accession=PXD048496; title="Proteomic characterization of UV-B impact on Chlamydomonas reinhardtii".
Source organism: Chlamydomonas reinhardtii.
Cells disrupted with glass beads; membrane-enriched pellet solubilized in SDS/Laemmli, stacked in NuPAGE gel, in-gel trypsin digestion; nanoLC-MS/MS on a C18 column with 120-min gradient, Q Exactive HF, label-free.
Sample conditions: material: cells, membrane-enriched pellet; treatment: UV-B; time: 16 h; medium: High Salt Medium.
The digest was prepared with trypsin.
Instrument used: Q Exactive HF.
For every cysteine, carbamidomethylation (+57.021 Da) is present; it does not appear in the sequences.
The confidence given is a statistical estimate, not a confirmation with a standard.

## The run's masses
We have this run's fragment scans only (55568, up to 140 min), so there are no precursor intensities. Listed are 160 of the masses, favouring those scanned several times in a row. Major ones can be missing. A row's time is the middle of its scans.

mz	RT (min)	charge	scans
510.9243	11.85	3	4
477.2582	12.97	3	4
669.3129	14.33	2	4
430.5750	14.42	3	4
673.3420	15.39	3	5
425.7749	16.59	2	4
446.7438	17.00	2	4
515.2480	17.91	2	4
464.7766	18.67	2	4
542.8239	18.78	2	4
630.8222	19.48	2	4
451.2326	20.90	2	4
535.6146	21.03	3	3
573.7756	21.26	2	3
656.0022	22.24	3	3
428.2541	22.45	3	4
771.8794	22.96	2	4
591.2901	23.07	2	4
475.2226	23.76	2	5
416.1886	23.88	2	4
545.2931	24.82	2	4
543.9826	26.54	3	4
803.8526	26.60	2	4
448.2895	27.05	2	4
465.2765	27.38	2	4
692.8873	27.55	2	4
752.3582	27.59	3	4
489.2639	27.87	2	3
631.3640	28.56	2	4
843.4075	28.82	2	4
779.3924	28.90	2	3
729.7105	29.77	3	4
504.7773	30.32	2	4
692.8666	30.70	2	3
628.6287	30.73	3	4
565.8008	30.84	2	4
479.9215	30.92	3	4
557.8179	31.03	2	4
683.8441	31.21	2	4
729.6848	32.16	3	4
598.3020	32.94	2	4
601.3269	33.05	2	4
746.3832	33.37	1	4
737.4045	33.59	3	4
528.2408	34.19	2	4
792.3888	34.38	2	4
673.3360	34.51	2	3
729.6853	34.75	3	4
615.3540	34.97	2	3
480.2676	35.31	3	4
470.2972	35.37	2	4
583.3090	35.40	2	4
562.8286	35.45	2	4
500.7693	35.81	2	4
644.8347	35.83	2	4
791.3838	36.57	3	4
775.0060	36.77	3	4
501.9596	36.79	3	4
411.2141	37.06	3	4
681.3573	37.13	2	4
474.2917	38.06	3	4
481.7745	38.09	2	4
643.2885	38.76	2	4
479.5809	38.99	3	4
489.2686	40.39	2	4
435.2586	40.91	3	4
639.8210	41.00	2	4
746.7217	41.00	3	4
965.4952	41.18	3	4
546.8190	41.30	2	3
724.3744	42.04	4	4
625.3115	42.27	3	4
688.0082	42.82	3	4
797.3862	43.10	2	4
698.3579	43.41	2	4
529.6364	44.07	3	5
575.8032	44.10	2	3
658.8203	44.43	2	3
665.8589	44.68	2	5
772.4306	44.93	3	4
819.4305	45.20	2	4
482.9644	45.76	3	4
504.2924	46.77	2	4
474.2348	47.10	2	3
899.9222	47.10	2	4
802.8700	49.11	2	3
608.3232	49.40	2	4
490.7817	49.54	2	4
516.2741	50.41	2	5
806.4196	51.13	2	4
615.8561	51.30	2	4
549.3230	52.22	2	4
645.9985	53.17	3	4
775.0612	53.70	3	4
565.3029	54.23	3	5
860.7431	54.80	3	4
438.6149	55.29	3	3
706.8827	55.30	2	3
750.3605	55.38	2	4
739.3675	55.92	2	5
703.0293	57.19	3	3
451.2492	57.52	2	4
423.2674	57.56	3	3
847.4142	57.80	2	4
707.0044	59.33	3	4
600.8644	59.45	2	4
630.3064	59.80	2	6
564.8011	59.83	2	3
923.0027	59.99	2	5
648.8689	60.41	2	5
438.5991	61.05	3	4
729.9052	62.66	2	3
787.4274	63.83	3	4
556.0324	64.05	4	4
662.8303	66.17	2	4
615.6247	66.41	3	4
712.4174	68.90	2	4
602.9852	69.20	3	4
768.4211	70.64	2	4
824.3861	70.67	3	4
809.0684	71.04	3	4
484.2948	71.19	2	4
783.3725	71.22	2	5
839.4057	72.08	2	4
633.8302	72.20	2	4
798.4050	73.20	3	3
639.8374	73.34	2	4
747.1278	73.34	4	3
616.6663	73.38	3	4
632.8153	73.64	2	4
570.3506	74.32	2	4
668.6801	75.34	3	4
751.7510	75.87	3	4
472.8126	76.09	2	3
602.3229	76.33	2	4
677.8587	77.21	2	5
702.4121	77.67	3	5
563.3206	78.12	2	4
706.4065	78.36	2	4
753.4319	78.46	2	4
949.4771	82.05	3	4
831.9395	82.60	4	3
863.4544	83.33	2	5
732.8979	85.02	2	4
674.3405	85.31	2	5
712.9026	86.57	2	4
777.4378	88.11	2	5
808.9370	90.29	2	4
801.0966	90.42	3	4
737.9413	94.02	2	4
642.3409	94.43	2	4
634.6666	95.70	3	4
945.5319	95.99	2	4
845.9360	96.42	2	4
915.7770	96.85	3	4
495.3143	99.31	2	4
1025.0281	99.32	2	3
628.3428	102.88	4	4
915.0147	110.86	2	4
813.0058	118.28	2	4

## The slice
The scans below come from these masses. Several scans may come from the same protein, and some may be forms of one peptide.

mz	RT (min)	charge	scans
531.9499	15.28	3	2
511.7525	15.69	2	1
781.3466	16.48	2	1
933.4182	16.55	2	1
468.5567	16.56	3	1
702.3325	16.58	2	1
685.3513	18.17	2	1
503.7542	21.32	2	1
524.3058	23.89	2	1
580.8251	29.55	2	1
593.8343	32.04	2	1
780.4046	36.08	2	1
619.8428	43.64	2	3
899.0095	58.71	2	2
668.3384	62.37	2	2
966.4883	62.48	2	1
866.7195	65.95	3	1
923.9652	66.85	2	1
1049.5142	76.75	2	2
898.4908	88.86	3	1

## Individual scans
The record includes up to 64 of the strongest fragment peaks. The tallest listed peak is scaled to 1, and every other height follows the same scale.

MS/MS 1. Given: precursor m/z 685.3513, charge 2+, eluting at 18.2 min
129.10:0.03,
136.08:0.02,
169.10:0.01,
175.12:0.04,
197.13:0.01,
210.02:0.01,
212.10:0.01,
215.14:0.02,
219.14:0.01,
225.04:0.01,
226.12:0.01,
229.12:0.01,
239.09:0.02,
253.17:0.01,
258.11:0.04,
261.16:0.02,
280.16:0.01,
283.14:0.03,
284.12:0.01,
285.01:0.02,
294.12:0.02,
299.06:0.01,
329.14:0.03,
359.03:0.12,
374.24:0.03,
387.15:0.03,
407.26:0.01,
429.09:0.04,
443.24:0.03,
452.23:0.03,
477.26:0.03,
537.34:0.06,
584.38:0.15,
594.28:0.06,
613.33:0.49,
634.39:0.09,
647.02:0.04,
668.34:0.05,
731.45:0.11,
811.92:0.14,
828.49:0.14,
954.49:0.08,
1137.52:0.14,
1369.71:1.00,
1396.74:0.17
Fragment matches: y6 584.38 | b3 258.11 | y4 374.24 | y1-18 129.10 | b4 329.14 | y3 261.16
Shortlist:
  GEAAAQEEPLLGGK | 90%
Source protein: Uncharacterized protein (CHLRE_06g260100v5, A0A2K3DML1)

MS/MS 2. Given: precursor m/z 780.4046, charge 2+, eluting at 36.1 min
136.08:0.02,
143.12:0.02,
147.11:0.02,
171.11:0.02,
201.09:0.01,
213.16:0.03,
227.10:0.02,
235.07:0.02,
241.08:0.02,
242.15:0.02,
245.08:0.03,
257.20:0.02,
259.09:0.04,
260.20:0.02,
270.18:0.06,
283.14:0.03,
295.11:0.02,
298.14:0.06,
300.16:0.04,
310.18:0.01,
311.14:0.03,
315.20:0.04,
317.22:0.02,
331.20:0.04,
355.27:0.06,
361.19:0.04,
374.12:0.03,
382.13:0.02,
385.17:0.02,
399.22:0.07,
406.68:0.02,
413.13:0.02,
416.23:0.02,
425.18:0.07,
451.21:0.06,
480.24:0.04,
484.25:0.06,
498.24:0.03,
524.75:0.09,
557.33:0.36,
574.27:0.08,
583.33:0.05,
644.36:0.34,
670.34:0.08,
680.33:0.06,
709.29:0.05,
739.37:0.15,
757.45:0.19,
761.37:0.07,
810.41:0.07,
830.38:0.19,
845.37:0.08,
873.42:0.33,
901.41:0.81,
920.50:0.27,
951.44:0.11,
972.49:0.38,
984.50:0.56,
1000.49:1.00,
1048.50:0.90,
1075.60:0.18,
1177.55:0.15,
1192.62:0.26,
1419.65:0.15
Fragment matches: y10 1048.50 | y10-64 984.50 | y11 1177.55 | y9 951.44 | y10^2 524.75 | y6 680.33 | b3 270.18 | b2 213.16 | y1 147.11 | y3 317.22
Shortlist:
  VLGIEPGVDSM[+15.9949]EIGK | 98%
Source protein: Uncharacterized protein (CHLRE_03g171100v5, A0A2K3DX26)
Further peaks fit a co-eluting peptide: RPTEVSCAVM[+15.9949]SGQYLSPAELK, 3+, precursor 780.38. Ions: y2 260.20 | b4 484.25 | y5 557.33 | y6 644.36 | y7 757.45 | b7 830.38 | b8 901.41 | b9 1000.49 | y11 1192.62

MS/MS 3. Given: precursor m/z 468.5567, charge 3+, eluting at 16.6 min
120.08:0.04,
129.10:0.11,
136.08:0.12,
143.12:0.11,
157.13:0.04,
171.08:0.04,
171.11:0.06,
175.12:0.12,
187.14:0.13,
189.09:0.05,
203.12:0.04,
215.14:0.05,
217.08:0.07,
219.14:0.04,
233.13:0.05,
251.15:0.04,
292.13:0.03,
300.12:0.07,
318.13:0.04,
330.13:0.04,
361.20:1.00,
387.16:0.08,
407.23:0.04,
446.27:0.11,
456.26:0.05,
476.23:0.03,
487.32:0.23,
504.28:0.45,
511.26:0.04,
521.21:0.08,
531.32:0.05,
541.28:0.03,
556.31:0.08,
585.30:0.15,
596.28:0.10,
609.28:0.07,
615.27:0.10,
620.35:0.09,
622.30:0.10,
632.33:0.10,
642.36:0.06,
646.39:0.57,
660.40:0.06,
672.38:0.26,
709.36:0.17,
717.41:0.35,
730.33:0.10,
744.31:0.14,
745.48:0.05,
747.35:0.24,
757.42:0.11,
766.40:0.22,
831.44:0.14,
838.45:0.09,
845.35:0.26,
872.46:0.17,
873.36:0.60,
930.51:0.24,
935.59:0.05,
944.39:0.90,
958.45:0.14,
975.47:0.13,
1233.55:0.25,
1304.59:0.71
Fragment matches: y2 361.20 | y10 1304.59 | y6-17 845.35 | y9 1233.55 | y5 747.35 | y7-17 958.45 | y7 975.47 | y1 175.12 | a2 143.12 | y4 632.33 | y5-17 730.33 | b10^2 615.27 | internal DDR 387.16 | b2 171.11 | internal AEE 330.13 | y3 476.23
Shortlist:
  VAEEIDDRDWR | 99%
Source protein: MI domain-containing protein (CHLRE_12g529950v5, A0A2K3D4R1)

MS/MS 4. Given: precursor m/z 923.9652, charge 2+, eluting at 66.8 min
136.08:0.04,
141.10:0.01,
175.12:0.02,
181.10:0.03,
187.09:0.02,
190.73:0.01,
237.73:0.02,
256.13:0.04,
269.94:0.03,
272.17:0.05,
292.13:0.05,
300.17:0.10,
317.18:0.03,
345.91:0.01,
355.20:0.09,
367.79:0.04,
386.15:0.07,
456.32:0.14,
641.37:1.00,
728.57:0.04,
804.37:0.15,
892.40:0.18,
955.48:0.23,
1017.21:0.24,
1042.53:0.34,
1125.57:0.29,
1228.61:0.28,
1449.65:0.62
Fragment matches: y6 641.37 | y10 1042.53 | y11 1228.61 | y9 955.48 | b2 300.17 | a2 272.17 | imm. Y 136.08 | y1 175.12
Shortlist:
  IWVGYWSQADPQLGAR | 90%
Source protein: Catalase (CHLRE_09g417150v5, A8J537)

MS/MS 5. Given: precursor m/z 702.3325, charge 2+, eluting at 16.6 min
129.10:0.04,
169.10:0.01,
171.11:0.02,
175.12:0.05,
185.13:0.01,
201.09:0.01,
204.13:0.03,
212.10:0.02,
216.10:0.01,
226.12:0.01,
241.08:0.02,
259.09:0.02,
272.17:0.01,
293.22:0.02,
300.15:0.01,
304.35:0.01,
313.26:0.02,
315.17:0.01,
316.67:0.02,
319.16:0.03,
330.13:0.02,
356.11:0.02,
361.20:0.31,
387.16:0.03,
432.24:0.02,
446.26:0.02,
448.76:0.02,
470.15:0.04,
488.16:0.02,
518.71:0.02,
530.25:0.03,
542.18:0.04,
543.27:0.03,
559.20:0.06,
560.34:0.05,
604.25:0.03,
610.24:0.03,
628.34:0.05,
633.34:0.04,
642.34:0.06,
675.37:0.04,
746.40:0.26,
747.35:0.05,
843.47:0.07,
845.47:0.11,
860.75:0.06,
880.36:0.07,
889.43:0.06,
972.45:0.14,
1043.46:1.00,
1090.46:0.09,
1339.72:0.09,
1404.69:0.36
Same neutral mass as scan 3, in a different charge state and at about the same time. Recurring here: that scan's b2, y1, y2 and y5.
Fragment matches: b9 1043.46 | y2 361.20 | y5 747.35 | y1 175.12 | internal DDR 387.16 | internal AEE 330.13 | b2 171.11 | b3 300.15
Shortlist:
  VAEEIDDRDWR | 90%
Source protein: MI domain-containing protein (CHLRE_12g529950v5, A0A2K3D4R1)

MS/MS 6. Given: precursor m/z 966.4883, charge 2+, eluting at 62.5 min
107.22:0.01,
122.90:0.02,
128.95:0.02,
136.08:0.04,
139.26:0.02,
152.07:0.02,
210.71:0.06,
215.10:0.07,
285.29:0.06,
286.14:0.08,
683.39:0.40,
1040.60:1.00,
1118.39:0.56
Fragment matches: y8 1040.60 | y5 683.39 | b3 286.14 | b2 215.10 | imm. Y 136.08
Shortlist:
  DVAYADQEPLFPWRPK | 90%
Source protein: Uncharacterized protein (CHLRE_03g171100v5, A0A2K3DX26)

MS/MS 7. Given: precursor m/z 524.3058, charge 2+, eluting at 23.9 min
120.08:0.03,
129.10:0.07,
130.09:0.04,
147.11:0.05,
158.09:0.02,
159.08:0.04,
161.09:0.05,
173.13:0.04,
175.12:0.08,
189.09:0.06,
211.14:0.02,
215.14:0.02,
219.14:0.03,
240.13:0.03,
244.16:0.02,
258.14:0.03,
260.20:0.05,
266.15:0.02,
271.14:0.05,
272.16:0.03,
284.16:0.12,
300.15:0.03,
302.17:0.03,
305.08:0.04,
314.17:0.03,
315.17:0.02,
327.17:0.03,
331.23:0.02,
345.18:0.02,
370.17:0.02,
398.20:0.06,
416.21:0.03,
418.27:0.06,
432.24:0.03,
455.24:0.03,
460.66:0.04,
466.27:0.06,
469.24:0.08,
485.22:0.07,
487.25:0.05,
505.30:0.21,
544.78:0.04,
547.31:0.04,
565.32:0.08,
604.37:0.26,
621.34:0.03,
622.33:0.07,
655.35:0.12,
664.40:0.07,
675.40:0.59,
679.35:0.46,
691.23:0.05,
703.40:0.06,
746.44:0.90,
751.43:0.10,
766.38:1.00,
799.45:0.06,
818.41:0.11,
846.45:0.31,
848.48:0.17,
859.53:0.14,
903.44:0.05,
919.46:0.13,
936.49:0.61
Fragment matches: y8 746.44 | y7 675.40 | y6 604.37 | y5 505.30 | y9 859.53 | b3-18 284.16 | y1-18 129.10 | b2 189.09 | y4 418.27 | y2 260.20 | y1 147.11 | a2 161.09 | y1-17 130.09 | b3 302.17 | internal AVS 258.14 | internal AVS-18 240.13 | y3 331.23 | internal AVSS 345.18
Shortlist:
  TSLAAVSSAIK | 99%
Source protein: Flavodoxin-like domain-containing protein (CHLRE_16g691800v5, A0A2K3CSH6)

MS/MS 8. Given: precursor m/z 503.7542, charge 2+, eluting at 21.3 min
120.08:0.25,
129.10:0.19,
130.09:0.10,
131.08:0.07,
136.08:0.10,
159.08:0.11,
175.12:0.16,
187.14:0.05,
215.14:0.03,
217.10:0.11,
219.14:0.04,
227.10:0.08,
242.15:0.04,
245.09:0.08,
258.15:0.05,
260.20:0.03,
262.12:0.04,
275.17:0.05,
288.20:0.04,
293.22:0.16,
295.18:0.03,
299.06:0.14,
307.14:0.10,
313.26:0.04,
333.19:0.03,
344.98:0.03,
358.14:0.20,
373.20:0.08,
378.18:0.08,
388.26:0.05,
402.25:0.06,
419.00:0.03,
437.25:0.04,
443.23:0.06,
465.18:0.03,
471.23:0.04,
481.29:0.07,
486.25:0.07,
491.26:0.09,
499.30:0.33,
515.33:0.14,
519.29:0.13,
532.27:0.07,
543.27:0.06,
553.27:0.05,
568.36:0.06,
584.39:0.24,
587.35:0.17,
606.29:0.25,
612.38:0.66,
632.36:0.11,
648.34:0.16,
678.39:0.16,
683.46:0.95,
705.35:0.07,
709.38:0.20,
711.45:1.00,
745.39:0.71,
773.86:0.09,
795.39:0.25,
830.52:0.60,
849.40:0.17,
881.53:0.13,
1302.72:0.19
Fragment matches: y6 745.39 | imm. F 120.08 | y1-18 129.10 | y5 648.34 | y4 519.29 | y1-17 130.09 | b2-17 245.09 | y6^2 373.20 | y2 275.17 | y2-17 258.15 | y3 388.26 | b2 262.12
Shortlist:
  FNPEMLQK | 99%
Source protein: Uncharacterized protein (CHLRE_03g171100v5, A0A2K3DX26)

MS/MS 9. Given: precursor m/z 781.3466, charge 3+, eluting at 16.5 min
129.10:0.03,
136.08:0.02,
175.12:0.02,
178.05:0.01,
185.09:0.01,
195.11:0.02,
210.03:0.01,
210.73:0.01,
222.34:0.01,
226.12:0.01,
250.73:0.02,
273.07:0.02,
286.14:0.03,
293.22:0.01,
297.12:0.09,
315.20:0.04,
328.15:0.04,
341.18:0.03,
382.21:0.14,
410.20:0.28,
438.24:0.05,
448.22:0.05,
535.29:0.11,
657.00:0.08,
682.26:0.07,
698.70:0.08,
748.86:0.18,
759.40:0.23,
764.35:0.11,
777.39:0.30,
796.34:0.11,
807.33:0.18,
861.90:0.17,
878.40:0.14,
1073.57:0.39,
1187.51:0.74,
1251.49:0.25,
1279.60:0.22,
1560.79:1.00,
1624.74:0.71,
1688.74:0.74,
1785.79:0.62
Fragment matches: y11-64 1187.51 | y15 1688.74 | y15-64 1624.74 | y16 1785.79 | b4 410.20 | y11 1251.49 | y7 807.33 | y8 878.40 | a4 382.21 | y14-64^2 764.35 | internal PPPKD 535.29 | y14^2 796.34 | b3 297.12 | y4 448.22 | internal PKD 341.18 | y1 175.12
Shortlist:
  [-17.0265]-QNAIM[+15.9949]PPPKDPEM[+15.9949]ATEEESGR | 99%
Source protein: Uncharacterized protein (CHLRE_03g171100v5, A0A2K3DX26)

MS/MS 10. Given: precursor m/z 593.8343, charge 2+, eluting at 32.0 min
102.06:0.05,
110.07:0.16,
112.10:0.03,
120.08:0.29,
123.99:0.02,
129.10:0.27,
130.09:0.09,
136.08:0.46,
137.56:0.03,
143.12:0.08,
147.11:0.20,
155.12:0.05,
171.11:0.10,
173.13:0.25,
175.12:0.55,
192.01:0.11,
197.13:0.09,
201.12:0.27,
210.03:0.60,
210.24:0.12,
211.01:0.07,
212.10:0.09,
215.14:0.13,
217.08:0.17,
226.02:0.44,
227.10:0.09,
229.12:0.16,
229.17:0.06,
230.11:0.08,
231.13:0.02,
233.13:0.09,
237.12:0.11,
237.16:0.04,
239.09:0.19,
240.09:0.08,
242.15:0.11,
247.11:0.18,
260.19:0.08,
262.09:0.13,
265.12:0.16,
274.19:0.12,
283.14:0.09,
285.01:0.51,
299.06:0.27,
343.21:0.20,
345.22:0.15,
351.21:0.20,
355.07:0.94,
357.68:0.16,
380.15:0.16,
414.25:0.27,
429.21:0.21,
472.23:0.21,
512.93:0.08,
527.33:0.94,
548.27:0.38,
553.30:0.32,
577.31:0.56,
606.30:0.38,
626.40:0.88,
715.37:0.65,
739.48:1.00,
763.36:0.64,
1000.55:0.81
Fragment matches: y7 739.48 | y5 527.33 | y6 626.40 | y9 1000.55 | y1 175.12 | y4 414.25 | y3 343.21
Shortlist:
  SVTCLVLAPAR | 99%
Source protein: WD repeat-containing protein 54 beta-propeller domain-containing protein (CHLRE_06g251350v5, A0A2K3DM07)

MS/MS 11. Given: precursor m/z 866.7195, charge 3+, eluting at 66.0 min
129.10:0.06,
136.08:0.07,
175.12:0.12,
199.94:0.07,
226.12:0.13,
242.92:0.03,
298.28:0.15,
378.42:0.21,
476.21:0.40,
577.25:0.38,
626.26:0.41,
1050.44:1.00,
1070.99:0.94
Fragment matches: y9 1050.44 | y4 476.21 | y5 577.25 | y1 175.12 | imm. Y 136.08
Shortlist:
  YNSCPSELEQLNLDCVVTGEDR | 60%
Source protein: MI domain-containing protein (CHLRE_12g529950v5, A0A2K3D4R1), if the peptide is right

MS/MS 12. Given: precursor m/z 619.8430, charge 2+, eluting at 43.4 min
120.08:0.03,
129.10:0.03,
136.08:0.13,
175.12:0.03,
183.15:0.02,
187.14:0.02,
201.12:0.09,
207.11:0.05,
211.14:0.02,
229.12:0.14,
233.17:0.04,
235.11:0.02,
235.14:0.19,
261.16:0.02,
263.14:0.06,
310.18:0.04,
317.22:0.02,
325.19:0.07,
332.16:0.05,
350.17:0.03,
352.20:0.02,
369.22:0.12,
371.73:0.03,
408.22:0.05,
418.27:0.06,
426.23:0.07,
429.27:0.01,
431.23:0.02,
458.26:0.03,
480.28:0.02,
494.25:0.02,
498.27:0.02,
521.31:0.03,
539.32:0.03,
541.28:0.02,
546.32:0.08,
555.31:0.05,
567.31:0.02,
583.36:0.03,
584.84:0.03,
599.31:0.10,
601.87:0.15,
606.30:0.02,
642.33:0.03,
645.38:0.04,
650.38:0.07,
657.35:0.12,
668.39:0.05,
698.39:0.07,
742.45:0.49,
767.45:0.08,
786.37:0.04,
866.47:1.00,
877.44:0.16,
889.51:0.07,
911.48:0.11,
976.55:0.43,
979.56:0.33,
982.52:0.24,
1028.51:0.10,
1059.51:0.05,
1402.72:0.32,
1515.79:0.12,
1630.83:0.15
Fragment matches: y7 742.45 | y9 976.55 | a2 235.14 | imm. Y 136.08 | y5 546.32 | internal PVQT 426.23 | internal PVQ 325.19 | y8 889.51 | b2 263.14 | y4 418.27 | b3-18 332.16 | y6 645.38 | y7^2 371.73 | internal PVQTL 539.32 | b3 350.17 | imm. F 120.08 | y1-18 129.10 | y3 317.22 | internal VSFP 431.23
Shortlist:
  YVSFPVQTLGK | 99%
Source protein: Uncharacterized protein (CHLRE_06g260100v5, A0A2K3DML1)

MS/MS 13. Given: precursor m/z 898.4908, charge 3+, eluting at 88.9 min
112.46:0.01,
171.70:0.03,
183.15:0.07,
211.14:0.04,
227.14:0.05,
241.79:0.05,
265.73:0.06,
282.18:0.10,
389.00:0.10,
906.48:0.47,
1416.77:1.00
Fragment matches: y14 1416.77 | y8 906.48 | internal PLA 282.18 | internal PL-28 183.15 | internal PL 211.14
Shortlist:
  LALALGDEVGQPLPLAAASNAQYIAAR | 60%
Source protein: 2-hydroxy-3-oxopropionate reductase (CHLRE_06g278148v5, A0A2K3DP15), if the peptide is right

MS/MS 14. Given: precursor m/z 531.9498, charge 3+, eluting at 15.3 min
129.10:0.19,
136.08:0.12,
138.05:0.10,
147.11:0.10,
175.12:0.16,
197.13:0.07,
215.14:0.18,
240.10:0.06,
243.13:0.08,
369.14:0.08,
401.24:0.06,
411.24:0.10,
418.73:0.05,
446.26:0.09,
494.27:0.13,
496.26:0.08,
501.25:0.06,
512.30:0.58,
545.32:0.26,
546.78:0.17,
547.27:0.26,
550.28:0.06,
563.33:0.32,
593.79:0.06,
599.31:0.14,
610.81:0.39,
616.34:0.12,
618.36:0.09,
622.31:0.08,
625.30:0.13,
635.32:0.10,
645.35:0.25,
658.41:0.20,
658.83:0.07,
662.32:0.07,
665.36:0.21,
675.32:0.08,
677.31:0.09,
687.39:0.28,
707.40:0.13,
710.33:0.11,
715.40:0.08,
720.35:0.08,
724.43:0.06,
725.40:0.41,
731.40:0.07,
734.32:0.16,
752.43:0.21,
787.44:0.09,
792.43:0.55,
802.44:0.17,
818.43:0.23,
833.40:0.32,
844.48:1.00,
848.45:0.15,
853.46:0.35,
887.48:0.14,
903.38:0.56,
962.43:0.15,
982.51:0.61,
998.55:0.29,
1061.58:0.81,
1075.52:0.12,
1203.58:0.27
Fragment matches: y8 982.51 | y4 512.30 | y6 725.40 | y10-18^2 610.81 | y7 853.46 | y9-17^2 547.27 | a2 215.14 | y9-18^2 546.78 | y1 175.12 | y6-18 707.40 | y3 411.24 | b2 243.13 | y7-17^2 418.73
Shortlist:
  ELLQQEQNVTHVR | 99%
Source protein: Serine/threonine-protein phosphatase (CHLRE_09g391023v5, A0A2K3DE67)

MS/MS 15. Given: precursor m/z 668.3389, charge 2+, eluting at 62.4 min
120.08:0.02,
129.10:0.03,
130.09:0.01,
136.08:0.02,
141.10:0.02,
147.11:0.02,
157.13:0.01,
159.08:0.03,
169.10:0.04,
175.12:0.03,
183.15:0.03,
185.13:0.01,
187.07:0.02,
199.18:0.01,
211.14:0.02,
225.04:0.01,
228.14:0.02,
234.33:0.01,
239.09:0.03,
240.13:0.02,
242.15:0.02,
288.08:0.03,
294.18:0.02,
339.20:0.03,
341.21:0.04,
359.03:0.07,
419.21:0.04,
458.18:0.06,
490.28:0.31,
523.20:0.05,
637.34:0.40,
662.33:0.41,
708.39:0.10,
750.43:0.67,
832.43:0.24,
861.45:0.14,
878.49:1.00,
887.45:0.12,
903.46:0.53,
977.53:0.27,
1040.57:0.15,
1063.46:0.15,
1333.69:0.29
Fragment matches: y7 878.49 | y6 750.43 | y5 637.34 | y4 490.28 | y7-17 861.45 | b5 458.18 | internal PA 169.10 | y1 175.12 | internal DGD 288.08 | internal QL 242.15 | imm. F 120.08 | b2 187.07 | internal VQ 228.14 | internal PA-28 141.10
Shortlist:
  ADGDVQLFPAFR | 99%
Source protein: MI domain-containing protein (CHLRE_12g529950v5, A0A2K3D4R1)

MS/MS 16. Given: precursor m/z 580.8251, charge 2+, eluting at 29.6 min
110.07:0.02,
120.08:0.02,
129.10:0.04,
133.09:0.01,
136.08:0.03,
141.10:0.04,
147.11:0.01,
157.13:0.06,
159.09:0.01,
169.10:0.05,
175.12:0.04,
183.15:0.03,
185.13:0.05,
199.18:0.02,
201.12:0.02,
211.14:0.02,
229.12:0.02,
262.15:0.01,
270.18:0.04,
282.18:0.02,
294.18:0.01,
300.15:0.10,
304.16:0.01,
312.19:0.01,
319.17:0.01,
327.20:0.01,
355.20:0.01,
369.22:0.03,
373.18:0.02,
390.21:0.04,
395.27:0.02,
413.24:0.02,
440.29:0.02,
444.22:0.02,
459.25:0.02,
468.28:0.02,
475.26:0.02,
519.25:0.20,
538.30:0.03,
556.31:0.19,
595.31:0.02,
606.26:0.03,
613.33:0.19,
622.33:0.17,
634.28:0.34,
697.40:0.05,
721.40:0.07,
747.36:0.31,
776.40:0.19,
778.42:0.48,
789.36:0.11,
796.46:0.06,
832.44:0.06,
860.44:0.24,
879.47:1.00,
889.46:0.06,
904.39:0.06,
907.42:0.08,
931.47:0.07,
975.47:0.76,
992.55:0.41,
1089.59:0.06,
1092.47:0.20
Fragment matches: y8 879.47 | y7 778.42 | y9 992.55 | y5 622.33 | y6 721.40 | y10 1089.59 | b2 169.10 | y1 175.12 | a2 141.10 | internal PITG 369.22 | imm. F 120.08 | y4 475.26 | b3 282.18 | internal PITGV 468.28 | internal PIT-18 294.18 | internal PIT 312.19 | internal GVF 304.16 | y2 262.15
Shortlist:
  APITGVFVNSR | 99%
Source protein: Serine aminopeptidase S33 domain-containing protein (CHLRE_01g028250v5, A8HQA9)
Further peaks fit a co-eluting peptide: AIDLIDEAGSR, 2+, precursor 580.30. Ions: b2 185.13 | b3 300.15 | y3 319.17 | y4 390.21 | y5 519.25 | y6 634.28 | y7 747.36 | y8 860.44 | y9 975.47

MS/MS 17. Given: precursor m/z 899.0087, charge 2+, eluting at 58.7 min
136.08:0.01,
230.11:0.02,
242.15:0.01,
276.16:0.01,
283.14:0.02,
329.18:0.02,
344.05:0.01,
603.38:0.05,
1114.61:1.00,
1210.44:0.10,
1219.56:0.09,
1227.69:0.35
Fragment matches: y10 1114.61 | y11 1227.69 | y5 603.38 | internal TQV 329.18 | internal QT 230.11 | b2 242.15
Shortlist:
  IQTQVLPVAEDTITIR | 90%
Source protein: Flavodoxin-like domain-containing protein (CHLRE_16g691800v5, A0A2K3CSH6)

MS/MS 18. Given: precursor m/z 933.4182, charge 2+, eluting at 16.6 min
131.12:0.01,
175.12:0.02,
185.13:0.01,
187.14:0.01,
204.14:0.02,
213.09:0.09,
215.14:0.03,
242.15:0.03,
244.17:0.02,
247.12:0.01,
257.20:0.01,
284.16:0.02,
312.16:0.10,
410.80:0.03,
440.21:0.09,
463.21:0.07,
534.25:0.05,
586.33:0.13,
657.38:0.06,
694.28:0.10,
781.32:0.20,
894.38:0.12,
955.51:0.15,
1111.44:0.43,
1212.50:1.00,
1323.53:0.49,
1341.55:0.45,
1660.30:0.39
Fragment matches: y12 1212.50 | y13-17 1323.53 | y11 1111.44 | y8 781.32 | y9 894.38 | internal PDV 312.16 | y7 694.28 | internal PDVQ 440.21 | internal PD 213.09 | y5 463.21 | y6 534.25 | b2 215.14 | y2 204.14 | a2 187.14
Shortlist:
  ITPDVQTGCISCASGDGK | 99%
Source protein: G10 protein (CHLRE_10g442400v5, A0A2K3DAL7)

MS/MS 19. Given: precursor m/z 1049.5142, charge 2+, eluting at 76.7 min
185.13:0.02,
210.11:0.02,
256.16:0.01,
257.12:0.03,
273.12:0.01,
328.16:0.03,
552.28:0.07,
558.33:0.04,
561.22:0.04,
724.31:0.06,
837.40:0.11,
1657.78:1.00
Fragment matches: y14 1657.78 | y7 837.40 | y4 552.28 | y6 724.31 | internal AGQA 328.16 | internal AGQ 257.12 | b2 185.13 | y2-17 273.12
Shortlist:
  IAGQAPDANYLFLGDYVDR | 90%
Source protein: Serine/threonine-protein phosphatase (CHLRE_09g391023v5, A0A2K3DE67)

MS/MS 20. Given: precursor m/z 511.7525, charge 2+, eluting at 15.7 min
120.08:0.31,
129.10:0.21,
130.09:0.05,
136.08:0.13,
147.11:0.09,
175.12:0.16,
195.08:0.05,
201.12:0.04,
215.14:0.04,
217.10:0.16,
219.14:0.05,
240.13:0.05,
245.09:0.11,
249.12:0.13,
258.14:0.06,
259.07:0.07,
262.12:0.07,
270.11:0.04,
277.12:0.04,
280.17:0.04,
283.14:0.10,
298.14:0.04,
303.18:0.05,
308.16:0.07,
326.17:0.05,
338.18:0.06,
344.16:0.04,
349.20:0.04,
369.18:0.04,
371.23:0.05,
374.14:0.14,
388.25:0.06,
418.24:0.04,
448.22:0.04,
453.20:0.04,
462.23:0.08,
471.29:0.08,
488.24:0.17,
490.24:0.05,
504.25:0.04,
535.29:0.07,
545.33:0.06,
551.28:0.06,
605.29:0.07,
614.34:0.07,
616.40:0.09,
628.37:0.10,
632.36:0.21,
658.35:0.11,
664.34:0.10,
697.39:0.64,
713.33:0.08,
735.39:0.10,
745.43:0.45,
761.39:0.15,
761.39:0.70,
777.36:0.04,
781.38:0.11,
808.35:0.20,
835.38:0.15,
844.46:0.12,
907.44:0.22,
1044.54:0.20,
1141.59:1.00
Compared with scan 8, the neutral mass is about 16.00 Da heavier. Shared peaks include that scan's b2 and y3. Shifted by that mass: scan 8's y4 to 535.29, y5 to 664.34, y6 to 761.39.
Fragment matches: y6-64 697.39 | imm. F 120.08 | y1-18 129.10 | y6 761.39 | b2-17 245.09 | y5 664.34 | y1 147.11 | y4-64 471.29 | y4 535.29 | b2 262.12 | y3 388.25 | y2-17 258.14 | y1-17 130.09 | y3-17 371.23
Shortlist:
  FNPEM[+15.9949]LQK | 90%
Source protein: Uncharacterized protein (CHLRE_03g171100v5, A0A2K3DX26)

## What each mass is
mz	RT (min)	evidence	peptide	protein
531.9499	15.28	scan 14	ELLQQEQNVTHVR	Serine/threonine-protein phosphatase (A0A2K3DE67)
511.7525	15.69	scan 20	FNPEM[+15.9949]LQK	Uncharacterized protein (A0A2K3DX26)
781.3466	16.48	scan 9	[-17.0265]-QNAIM[+15.9949]PPPKDPEM[+15.9949]ATEEESGR	Uncharacterized protein (A0A2K3DX26)
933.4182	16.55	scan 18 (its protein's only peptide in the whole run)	ITPDVQTGCISCASGDGK	G10 protein (A0A2K3DAL7) (rests on one peptide)
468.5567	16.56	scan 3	VAEEIDDRDWR	MI domain-containing protein (A0A2K3D4R1)
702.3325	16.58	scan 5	VAEEIDDRDWR	MI domain-containing protein (A0A2K3D4R1)
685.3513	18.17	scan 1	GEAAAQEEPLLGGK	Uncharacterized protein (A0A2K3DML1)
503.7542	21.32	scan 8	FNPEMLQK	Uncharacterized protein (A0A2K3DX26)
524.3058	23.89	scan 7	TSLAAVSSAIK	Flavodoxin-like domain-containing protein (A0A2K3CSH6)
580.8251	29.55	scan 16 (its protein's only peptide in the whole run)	APITGVFVNSR	Serine aminopeptidase S33 domain-containing protein (A8HQA9) (rests on one peptide)
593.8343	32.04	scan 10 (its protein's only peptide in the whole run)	SVTCLVLAPAR	WD repeat-containing protein 54 beta-propeller domain-containing protein (A0A2K3DM07) (rests on one peptide)
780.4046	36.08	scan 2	VLGIEPGVDSM[+15.9949]EIGK	Uncharacterized protein (A0A2K3DX26)
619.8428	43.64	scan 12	YVSFPVQTLGK	Uncharacterized protein (A0A2K3DML1)
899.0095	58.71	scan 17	IQTQVLPVAEDTITIR	Flavodoxin-like domain-containing protein (A0A2K3CSH6)
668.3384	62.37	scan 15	ADGDVQLFPAFR	MI domain-containing protein (A0A2K3D4R1)
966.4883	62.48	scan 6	DVAYADQEPLFPWRPK	Uncharacterized protein (A0A2K3DX26)
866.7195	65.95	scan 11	YNSCPSELEQLNLDCVVTGEDR (uncertain)	MI domain-containing protein (A0A2K3D4R1), if the peptide is right
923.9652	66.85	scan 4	IWVGYWSQADPQLGAR	Catalase (A8J537)
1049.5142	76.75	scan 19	IAGQAPDANYLFLGDYVDR	Serine/threonine-protein phosphatase (A0A2K3DE67)
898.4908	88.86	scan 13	LALALGDEVGQPLPLAAASNAQYIAAR (uncertain)	2-hydroxy-3-oxopropionate reductase (A0A2K3DP15), if the peptide is right

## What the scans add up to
- Scans 1 and 12: 2 peptides of Uncharacterized protein (CHLRE_06g260100v5, A0A2K3DML1). These scans cover residues 114-124 and 344-357 of its 361 residues.
- Scans 2, 6, 8, 9 and 20: 4 peptides of Uncharacterized protein (CHLRE_03g171100v5, A0A2K3DX26). These scans cover residues 50-64, 75-82, 107-122 and 169-189 of its 256 residues.
- Scans 3, 5 and 15: 2 peptides of MI domain-containing protein (CHLRE_12g529950v5, A0A2K3D4R1). These scans cover residues 100-110 and 371-382 of its 644 residues. Scan 11 may belong here too.
- Scans 7 and 17: 2 peptides of Flavodoxin-like domain-containing protein (CHLRE_16g691800v5, A0A2K3CSH6). These scans cover residues 71-86 and 392-402 of its 635 residues.
- Scans 14 and 19: 2 peptides of Serine/threonine-protein phosphatase (CHLRE_09g391023v5, A0A2K3DE67). These scans cover residues 41-53 and 75-93 of its 315 residues.